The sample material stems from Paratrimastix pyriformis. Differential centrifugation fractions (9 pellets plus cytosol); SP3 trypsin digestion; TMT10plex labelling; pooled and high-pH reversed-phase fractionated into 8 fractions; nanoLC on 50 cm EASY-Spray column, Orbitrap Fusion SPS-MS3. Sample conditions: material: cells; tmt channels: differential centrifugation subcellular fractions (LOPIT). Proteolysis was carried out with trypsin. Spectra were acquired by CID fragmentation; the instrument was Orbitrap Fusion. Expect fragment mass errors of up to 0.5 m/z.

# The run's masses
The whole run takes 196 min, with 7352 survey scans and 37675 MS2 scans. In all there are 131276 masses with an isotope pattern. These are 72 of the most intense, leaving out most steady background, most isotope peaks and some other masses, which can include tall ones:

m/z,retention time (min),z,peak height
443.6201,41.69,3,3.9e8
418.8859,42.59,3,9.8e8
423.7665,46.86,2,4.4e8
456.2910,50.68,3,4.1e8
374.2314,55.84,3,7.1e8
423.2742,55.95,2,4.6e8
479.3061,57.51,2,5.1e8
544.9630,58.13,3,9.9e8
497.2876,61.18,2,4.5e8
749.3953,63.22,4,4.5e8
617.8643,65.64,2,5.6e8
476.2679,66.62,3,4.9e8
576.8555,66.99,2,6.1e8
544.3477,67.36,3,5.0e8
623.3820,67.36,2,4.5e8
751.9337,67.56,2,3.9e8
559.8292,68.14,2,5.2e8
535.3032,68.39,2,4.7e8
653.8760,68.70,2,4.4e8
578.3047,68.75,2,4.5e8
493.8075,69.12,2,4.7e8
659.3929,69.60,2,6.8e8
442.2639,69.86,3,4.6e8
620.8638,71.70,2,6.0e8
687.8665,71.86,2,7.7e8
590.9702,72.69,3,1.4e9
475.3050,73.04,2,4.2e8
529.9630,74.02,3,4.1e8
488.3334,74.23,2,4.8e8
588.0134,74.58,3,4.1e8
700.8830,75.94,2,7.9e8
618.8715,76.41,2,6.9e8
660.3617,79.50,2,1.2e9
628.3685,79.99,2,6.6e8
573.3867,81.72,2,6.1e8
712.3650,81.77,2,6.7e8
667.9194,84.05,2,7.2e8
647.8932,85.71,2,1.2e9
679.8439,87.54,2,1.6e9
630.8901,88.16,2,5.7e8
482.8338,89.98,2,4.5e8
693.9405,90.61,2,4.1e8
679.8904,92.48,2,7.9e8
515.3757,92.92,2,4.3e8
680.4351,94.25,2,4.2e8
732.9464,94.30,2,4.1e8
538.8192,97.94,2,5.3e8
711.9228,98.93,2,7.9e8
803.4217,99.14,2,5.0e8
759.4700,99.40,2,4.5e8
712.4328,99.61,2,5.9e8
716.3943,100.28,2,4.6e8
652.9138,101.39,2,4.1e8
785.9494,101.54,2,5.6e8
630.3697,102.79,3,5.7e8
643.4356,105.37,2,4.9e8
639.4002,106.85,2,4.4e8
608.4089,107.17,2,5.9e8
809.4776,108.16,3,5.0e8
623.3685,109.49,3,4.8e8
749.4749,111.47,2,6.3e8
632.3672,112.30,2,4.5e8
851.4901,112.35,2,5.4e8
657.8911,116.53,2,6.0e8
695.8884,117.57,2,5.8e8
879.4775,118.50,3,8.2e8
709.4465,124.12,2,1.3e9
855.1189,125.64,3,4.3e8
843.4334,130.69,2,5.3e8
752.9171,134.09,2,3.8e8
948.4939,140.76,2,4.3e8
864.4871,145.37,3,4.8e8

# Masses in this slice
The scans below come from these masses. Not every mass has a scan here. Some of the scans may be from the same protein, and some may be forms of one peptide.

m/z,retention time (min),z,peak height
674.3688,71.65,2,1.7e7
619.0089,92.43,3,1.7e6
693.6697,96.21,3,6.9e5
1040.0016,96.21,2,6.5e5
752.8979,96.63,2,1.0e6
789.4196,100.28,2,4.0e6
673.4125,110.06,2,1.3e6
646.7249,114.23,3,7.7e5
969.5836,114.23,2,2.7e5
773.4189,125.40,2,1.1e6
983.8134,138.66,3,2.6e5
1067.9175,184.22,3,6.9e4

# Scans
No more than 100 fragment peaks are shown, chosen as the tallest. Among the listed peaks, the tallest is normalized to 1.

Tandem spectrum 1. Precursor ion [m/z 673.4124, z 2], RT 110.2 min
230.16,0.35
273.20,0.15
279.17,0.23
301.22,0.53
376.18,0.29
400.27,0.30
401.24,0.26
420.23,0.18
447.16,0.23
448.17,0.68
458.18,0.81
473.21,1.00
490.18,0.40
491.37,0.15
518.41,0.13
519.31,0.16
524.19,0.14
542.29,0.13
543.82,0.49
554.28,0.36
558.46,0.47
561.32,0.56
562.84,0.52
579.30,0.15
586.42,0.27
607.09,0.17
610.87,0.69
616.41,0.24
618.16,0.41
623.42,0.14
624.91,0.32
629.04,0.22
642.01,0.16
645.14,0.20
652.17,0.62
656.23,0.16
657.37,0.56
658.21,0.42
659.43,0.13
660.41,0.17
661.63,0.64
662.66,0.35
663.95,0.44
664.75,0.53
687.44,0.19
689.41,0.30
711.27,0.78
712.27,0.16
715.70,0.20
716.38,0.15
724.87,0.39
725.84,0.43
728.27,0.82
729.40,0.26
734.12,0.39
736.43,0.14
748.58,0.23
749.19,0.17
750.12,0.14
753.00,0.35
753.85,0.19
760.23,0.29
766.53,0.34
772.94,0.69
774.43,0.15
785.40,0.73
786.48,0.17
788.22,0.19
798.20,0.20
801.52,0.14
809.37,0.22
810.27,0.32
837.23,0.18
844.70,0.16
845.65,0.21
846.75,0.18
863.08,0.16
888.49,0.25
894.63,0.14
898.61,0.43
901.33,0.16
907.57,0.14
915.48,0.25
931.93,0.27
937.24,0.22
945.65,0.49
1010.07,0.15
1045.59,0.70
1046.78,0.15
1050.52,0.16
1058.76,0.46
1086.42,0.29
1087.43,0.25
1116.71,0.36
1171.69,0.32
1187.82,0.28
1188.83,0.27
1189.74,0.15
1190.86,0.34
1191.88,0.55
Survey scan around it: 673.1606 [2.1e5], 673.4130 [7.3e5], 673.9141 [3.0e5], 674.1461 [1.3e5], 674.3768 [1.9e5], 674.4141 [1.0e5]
Leading candidate: (tmt)-AFLGAAQGIIR (prob. 99%)
Source protein: rRNA metabolism protein (PAPYR_4666, A0ABQ8UPC4)
Peak assignments: 458.18 y4; 586.42 y5; 657.37 y6; 728.27 y7; 785.40 y8; 898.61 y9; 1045.59 y10; 301.22 b1; 448.17 b2; 561.32 b3; 618.16 b4; 689.41 b5; 760.23 b6; 888.49 b7; 945.65 b8; 1058.76 b9; 1171.69 b10; 273.20 a1; 420.23 a2; 664.75 p-H2O 2+; 729.40 y7 M+1; 786.48 y8 M+1; 1046.78 y10 M+1

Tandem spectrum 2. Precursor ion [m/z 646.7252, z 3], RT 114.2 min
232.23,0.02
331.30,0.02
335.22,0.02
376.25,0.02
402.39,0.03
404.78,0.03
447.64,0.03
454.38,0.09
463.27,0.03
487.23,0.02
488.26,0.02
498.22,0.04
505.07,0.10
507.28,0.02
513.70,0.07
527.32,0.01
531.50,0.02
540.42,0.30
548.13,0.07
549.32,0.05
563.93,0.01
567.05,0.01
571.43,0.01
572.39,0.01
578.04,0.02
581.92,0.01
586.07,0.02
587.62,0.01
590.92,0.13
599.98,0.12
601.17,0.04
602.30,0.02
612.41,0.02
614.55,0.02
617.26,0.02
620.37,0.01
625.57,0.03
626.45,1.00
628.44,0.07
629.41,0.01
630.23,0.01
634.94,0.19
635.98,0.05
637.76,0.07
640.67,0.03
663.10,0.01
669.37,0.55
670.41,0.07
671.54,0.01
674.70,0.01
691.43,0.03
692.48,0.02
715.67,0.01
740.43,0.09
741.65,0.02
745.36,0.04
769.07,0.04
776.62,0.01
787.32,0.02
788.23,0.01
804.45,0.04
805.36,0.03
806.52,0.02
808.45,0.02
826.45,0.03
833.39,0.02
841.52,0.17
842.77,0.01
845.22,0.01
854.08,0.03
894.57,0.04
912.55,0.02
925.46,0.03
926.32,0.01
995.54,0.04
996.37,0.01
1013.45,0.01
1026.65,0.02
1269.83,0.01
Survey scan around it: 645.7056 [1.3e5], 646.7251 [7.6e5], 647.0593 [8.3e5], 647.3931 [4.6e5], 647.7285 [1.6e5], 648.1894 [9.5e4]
Leading candidate: (tmt)-VVVTPTVTATAPGLAVGR (prob. 99%)
Source protein: Uncharacterized protein (PAPYR_4590, A0ABQ8UPS3)
Peak assignments: 402.39 y4; 669.37 y7; 335.22 y7 2+; 740.43 y8; 841.52 y9; 507.28 y11 2+; 628.44 b4; 826.45 b6; 925.46 b7; 599.98 b10 2+; 769.07 b14 2+; 804.45 b15 2+; 854.08 b16 2+; 894.57 y10-H2O; 995.54 y11-H2O; 808.45 b6-H2O; 505.07 b8-H2O 2+; 540.42 b9-H2O 2+; 590.92 b10-H2O 2+; 626.45 b11-H2O 2+; 629.41 b4 M+1; 670.41 y7 M+1; 926.32 b7 M+1; 996.37 y11-H2O M+1

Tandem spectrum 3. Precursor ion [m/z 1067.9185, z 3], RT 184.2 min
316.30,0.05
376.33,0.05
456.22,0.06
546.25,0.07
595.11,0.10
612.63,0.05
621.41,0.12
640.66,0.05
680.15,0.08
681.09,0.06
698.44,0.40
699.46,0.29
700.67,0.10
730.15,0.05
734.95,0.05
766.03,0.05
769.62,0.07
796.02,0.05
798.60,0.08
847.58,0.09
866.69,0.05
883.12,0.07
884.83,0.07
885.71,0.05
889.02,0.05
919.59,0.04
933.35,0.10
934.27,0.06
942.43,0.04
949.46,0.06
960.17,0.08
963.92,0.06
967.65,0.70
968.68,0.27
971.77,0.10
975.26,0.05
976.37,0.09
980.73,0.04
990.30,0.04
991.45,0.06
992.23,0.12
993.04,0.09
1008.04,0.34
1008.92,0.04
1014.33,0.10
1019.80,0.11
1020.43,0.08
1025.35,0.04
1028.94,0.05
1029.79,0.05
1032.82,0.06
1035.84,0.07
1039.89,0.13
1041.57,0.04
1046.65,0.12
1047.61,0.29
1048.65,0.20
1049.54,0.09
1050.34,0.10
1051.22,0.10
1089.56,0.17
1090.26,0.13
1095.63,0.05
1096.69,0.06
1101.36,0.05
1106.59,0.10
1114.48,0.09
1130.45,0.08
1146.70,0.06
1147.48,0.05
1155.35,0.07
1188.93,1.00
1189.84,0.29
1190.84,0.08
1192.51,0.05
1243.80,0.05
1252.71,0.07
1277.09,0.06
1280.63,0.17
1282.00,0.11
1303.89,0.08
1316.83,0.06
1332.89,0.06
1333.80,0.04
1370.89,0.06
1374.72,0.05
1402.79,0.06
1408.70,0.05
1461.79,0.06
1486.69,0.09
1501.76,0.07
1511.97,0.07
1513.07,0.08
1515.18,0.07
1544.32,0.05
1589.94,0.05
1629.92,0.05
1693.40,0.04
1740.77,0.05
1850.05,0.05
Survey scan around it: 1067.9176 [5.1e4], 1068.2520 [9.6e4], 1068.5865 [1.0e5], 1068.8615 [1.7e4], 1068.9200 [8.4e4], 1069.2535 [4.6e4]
Leading candidate: (tmt)-DYLIAQGVVPLLC(cam)QC(cam)FQPTAPLSLLR (prob. 90%)
Source protein: Importin subunit alpha-1a (PAPYR_13252, A0ABQ8U0J5)
Peak assignments: 698.44 y6; 769.62 y7; 967.65 y9; 1095.63 y10; 1402.79 y12; 766.03 y13 2+; 1106.59 y19 2+; 621.41 b3; 933.35 b6; 1089.56 b8; 1188.93 b9; 595.11 b9 2+; 1511.97 b12; 980.73 b15 2+; 1252.71 b20 2+; 971.77 b15-H2O 2+; 934.27 b6 M+1; 968.68 y9 M+1; 1189.84 b9 M+1; 1513.07 b12 M+1

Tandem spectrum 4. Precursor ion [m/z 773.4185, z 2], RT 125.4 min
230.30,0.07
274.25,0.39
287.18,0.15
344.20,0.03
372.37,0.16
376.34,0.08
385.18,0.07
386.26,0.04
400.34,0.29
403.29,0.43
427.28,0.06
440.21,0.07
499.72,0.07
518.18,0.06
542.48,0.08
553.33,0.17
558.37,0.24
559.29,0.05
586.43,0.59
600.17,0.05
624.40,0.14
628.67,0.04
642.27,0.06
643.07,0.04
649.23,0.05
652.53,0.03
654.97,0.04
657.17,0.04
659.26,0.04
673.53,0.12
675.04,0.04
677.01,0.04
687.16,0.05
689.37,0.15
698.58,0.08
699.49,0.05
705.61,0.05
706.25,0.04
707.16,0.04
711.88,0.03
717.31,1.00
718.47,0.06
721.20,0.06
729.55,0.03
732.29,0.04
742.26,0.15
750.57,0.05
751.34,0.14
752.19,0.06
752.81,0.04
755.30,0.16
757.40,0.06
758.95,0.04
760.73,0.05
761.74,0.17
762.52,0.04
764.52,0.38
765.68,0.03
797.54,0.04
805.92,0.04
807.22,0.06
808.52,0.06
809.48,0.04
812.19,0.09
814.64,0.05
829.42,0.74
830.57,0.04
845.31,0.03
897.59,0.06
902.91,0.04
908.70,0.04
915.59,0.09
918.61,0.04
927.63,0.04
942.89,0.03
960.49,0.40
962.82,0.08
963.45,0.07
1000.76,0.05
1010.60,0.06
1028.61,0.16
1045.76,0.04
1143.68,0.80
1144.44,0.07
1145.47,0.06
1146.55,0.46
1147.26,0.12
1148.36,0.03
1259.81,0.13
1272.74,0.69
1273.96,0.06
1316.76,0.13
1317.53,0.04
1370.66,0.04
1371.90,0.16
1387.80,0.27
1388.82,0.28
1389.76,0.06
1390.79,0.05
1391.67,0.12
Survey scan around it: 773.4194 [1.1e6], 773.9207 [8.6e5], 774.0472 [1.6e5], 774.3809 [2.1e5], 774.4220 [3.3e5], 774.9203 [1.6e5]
Leading candidate: (tmt)-GLWMPTIDEVR (prob. 99%)
Source protein: Uncharacterized protein (PAPYR_4590, A0ABQ8UPS3)
Peak assignments: 274.25 y2; 403.29 y3; 829.42 y7; 960.49 y8; 1146.55 y9; 1259.81 y10; 287.18 b1; 400.34 b2; 586.43 b3; 717.31 b4; 814.64 b5; 915.59 b6; 1028.61 b7; 1143.68 b8; 1272.74 b9; 1371.90 b10; 897.59 b6-H2O; 1010.60 b7-H2O; 372.37 a2; 558.37 a3; 689.37 a4; 764.52 p-H2O 2+; 718.47 b4 M+1; 830.57 y7 M+1

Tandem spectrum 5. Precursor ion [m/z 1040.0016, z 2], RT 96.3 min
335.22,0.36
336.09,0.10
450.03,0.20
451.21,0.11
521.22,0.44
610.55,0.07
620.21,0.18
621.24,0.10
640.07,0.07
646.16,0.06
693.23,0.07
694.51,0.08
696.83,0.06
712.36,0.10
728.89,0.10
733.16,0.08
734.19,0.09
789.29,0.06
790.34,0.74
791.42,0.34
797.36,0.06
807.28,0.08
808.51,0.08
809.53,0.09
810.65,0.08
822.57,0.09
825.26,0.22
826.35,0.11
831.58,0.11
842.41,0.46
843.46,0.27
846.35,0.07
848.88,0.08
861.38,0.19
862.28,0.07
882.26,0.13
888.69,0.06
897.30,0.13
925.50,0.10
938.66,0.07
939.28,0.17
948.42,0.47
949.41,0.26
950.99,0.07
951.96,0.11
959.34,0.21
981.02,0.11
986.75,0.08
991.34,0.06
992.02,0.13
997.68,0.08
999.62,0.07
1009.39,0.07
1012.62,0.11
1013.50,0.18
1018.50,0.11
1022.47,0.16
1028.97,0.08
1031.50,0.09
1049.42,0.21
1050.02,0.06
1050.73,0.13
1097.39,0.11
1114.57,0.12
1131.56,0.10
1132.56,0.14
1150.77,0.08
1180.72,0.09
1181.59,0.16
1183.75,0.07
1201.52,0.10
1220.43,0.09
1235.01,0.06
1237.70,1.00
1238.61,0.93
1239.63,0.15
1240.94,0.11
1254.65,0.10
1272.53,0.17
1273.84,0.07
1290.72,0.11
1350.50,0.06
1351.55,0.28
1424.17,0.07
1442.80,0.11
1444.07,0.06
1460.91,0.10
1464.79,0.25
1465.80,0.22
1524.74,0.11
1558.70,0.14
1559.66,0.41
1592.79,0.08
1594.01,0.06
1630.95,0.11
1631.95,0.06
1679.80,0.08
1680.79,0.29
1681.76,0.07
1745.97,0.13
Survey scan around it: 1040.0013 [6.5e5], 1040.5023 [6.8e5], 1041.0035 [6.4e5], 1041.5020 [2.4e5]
Leading candidate: NATLSQNIGMTSAGLVADC(cam)R (prob. 99%)
Source protein: Proteasome subunit alpha type-3 (PAPYR_10612, A0ABQ8U9T7)
Peak assignments: 335.22 y2; 450.03 y3; 521.22 y4; 620.21 y5; 790.34 y7; 861.38 y8; 948.42 y9; 1049.42 y10; 1237.70 y12; 1350.50 y13; 1464.79 y14; 1592.79 y15; 797.36 y15 2+; 1679.80 y16; 842.41 b8; 1131.56 b11; 1558.70 b16; 712.36 b7-NH3; 1013.50 b10-NH3; 1114.57 b11-NH3; 1201.52 b12-NH3; 1272.53 b13-NH3; 791.42 y7 M+1; 843.46 b8 M+1; 862.28 y8 M+1; 949.41 y9 M+1; 1238.61 y12 M+1; 1465.80 y14 M+1

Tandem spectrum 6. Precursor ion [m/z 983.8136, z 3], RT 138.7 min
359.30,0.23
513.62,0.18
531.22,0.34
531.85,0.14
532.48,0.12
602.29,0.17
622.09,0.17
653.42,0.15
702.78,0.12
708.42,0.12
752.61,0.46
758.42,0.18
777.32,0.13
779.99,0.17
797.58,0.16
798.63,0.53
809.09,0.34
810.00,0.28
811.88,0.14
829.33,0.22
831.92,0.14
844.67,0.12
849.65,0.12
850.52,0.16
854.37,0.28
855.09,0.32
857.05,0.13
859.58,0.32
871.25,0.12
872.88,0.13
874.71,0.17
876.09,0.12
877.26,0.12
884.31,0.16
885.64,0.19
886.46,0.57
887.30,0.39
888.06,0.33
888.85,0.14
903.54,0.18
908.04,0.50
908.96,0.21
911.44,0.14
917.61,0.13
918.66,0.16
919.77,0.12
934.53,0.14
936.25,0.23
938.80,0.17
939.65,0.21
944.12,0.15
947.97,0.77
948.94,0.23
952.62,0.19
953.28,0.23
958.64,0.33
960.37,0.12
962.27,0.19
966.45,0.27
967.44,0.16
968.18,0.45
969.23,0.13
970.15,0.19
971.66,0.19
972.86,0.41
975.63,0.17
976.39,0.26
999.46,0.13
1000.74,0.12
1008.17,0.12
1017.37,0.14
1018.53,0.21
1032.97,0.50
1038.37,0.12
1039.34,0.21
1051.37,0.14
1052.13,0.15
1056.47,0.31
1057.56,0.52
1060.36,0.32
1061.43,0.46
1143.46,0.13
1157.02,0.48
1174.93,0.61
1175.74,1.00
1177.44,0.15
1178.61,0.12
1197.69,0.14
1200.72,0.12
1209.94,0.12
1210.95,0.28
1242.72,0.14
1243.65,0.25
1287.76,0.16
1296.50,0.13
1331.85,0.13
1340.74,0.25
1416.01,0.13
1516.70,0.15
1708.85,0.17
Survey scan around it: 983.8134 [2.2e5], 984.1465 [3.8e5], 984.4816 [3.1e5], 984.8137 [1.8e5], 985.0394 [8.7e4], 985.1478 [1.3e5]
Leading candidate: (tmt)-LVGTSAQMC(cam)EQC(cam)IWGLGNIAGDSPR (prob. 99%)
Source protein: Importin subunit alpha-1a (PAPYR_13252, A0ABQ8U0J5)
Peak assignments: 359.30 y3; 531.22 y5; 602.29 y6; 829.33 y8; 999.46 y10; 1056.47 y11; 1242.72 y12; 622.09 y12 2+; 1175.74 y21 2+; 1017.37 b8; 1177.44 b9; 854.37 b13 2+; 1061.43 b17 2+; 1174.93 b19 2+; 1052.13 b17-H2O 2+; 758.42 b6 or y14 2+; 886.46 y9 or b7; 1178.61 b9 M+1

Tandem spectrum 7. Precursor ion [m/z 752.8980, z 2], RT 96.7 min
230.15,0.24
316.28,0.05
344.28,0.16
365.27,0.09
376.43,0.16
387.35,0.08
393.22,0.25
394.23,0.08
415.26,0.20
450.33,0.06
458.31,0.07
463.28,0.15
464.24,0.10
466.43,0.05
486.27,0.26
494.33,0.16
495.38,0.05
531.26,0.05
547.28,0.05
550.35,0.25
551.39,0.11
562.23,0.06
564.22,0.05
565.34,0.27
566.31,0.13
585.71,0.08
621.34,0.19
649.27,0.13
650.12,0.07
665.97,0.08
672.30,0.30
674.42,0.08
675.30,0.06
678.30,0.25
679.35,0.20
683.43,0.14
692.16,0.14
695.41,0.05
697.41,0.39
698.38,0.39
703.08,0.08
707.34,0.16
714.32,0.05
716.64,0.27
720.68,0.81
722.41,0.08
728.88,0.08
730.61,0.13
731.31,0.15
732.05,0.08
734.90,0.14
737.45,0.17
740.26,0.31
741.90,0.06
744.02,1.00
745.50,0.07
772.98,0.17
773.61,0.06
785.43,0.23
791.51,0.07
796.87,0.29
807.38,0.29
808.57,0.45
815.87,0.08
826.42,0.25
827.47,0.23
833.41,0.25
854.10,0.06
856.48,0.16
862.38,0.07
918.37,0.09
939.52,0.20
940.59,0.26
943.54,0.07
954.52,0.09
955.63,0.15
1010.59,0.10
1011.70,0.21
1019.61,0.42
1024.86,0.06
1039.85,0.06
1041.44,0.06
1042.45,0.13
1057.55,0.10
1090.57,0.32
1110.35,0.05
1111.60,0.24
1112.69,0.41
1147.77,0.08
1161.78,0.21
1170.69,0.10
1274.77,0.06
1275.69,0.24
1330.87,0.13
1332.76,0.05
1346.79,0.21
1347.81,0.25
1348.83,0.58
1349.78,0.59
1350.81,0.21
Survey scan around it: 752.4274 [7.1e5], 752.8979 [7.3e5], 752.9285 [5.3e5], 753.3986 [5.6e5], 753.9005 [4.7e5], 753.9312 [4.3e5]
Leading candidate: (tmt)-NAAWLASNLC(cam)R (prob. 99%)
Source protein: Importin subunit alpha-1a (PAPYR_13252, A0ABQ8U0J5)
Peak assignments: 562.23 y4; 649.27 y5; 833.41 y7; 1019.61 y8; 1090.57 y9; 344.28 b1; 415.26 b2; 486.27 b3; 672.30 b4; 785.43 b5; 856.48 b6; 943.54 b7; 1057.55 b8; 1170.69 b9; 387.35 a2; 458.31 a3; 744.02 p-H2O 2+; 650.12 y5 M+1

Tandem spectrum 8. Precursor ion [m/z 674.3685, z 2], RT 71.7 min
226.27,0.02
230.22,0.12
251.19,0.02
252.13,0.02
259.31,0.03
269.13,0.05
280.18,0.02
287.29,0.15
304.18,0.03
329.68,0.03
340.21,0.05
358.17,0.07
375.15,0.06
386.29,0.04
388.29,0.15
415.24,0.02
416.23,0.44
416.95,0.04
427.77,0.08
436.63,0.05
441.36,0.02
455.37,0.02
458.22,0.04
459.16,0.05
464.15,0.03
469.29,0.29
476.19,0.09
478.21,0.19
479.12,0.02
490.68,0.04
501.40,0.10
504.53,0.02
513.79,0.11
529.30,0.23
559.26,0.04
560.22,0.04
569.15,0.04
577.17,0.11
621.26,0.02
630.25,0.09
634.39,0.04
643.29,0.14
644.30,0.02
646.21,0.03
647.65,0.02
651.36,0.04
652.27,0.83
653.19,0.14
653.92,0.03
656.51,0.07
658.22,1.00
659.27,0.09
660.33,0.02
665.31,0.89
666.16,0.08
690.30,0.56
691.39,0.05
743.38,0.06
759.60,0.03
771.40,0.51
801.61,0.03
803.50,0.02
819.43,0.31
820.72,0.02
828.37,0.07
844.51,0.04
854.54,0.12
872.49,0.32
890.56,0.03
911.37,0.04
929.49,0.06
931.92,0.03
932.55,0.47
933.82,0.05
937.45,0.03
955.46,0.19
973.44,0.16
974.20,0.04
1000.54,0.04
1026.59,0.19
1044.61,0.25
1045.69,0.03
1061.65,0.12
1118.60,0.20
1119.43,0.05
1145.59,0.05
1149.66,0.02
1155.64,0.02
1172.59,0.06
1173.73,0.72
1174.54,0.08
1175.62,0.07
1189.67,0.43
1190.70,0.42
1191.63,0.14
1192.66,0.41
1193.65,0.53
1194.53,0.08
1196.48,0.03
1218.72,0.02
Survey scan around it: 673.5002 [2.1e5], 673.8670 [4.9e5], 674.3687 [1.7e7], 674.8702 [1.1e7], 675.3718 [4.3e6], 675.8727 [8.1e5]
Leading candidate: (tmt)-GEIELTTAER (prob. 99%)
Source protein: rRNA metabolism protein (PAPYR_4666, A0ABQ8UPC4)
Peak assignments: 304.18 y2; 375.15 y3; 476.19 y4; 577.17 y5; 690.30 y6; 819.43 y7; 932.55 y8; 1061.65 y9; 287.29 b1; 416.23 b2; 529.30 b3; 658.22 b4; 771.40 b5; 872.49 b6; 973.44 b7; 1044.61 b8; 1173.73 b9; 358.17 y3-NH3; 559.26 y5-H2O; 854.54 b6-H2O; 955.46 b7-H2O; 1026.59 b8-H2O; 1155.64 b9-H2O; 388.29 a2; 501.40 a3; 844.51 a6; 1145.59 a9; 665.31 p-H2O 2+; 659.27 b4 M+1; 691.39 y6 M+1; 1045.69 b8 M+1; 1174.54 b9 M+1

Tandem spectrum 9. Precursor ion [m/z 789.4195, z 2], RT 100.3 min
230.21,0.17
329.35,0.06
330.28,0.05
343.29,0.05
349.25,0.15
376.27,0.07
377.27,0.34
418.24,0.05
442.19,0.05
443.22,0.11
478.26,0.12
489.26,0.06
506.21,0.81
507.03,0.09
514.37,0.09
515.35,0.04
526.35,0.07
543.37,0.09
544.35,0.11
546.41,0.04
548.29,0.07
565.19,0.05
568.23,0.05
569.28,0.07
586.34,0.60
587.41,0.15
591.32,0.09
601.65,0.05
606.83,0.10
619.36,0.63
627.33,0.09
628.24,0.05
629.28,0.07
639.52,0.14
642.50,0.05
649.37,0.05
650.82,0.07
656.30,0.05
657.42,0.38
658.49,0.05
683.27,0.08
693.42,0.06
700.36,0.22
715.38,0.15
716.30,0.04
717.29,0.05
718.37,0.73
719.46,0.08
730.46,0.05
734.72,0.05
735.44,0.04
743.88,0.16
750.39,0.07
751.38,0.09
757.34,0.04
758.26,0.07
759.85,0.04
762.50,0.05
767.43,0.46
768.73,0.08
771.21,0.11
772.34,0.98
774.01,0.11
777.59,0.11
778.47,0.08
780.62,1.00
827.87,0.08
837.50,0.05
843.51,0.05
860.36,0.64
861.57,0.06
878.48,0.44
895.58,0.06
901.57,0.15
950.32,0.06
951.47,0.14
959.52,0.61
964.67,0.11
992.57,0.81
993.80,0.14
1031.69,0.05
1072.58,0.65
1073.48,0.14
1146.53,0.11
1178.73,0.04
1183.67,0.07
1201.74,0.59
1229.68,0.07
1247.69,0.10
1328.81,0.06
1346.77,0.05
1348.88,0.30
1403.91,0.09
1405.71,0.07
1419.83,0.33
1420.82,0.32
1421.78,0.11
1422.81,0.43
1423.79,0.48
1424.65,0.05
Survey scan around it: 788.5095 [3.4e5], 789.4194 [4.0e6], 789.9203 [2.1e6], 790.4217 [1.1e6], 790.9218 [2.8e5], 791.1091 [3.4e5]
Leading candidate: (tmt)-FELVC(cam)NPGTVGR (prob. 99%)
Source protein: rRNA metabolism protein (PAPYR_4666, A0ABQ8UPC4)
Peak assignments: 489.26 y5; 586.34 y6; 700.36 y7; 860.36 y8; 959.52 y9; 1072.58 y10; 1201.74 y11; 377.27 b1; 506.21 b2; 619.36 b3; 718.37 b4; 878.48 b5; 992.57 b6; 1146.53 b8; 1247.69 b9; 1346.77 b10; 569.28 y6-NH3; 683.27 y7-NH3; 1183.67 y11-H2O; 1229.68 b9-H2O; 1328.81 b10-H2O; 349.25 a1; 478.26 a2; 591.32 a3; 780.62 p-H2O 2+; 507.03 b2 M+1; 587.41 y6 M+1; 719.46 b4 M+1; 1073.48 y10 M+1

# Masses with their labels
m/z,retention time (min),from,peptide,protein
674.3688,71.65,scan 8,(tmt)-GEIELTTAER,rRNA metabolism protein (A0ABQ8UPC4)
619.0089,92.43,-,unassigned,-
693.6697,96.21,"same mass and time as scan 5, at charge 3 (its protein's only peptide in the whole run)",NATLSQNIGMTSAGLVADC(cam)R,Proteasome subunit alpha type-3 (A0ABQ8U9T7) (rests on one peptide)
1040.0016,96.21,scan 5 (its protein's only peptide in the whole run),NATLSQNIGMTSAGLVADC(cam)R,Proteasome subunit alpha type-3 (A0ABQ8U9T7) (rests on one peptide)
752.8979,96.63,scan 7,(tmt)-NAAWLASNLC(cam)R,Importin subunit alpha-1a (A0ABQ8U0J5)
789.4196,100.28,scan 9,(tmt)-FELVC(cam)NPGTVGR,rRNA metabolism protein (A0ABQ8UPC4)
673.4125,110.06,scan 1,(tmt)-AFLGAAQGIIR,rRNA metabolism protein (A0ABQ8UPC4)
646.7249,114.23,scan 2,(tmt)-VVVTPTVTATAPGLAVGR,Uncharacterized protein (A0ABQ8UPS3)
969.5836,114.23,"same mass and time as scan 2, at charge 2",(tmt)-VVVTPTVTATAPGLAVGR,Uncharacterized protein (A0ABQ8UPS3)
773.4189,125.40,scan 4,(tmt)-GLWMPTIDEVR,Uncharacterized protein (A0ABQ8UPS3)
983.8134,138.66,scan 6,(tmt)-LVGTSAQMC(cam)EQC(cam)IWGLGNIAGDSPR,Importin subunit alpha-1a (A0ABQ8U0J5)
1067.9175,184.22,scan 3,(tmt)-DYLIAQGVVPLLC(cam)QC(cam)FQPTAPLSLLR,Importin subunit alpha-1a (A0ABQ8U0J5)

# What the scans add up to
- Scans 1, 8 and 9: 3 peptides of rRNA metabolism protein (PAPYR_4666, A0ABQ8UPC4). These scans cover residues 56-67, 119-128 and 208-218 of its 1019 residues.
- Scans 2 and 4: 2 peptides of Uncharacterized protein (PAPYR_4590, A0ABQ8UPS3). These scans cover residues 275-292 and 1374-1384 of its 1442 residues.
- Scans 3, 6 and 7: 3 peptides of Importin subunit alpha-1a (PAPYR_13252, A0ABQ8U0J5). These scans cover residues 70-94 and 97-133 of its 418 residues.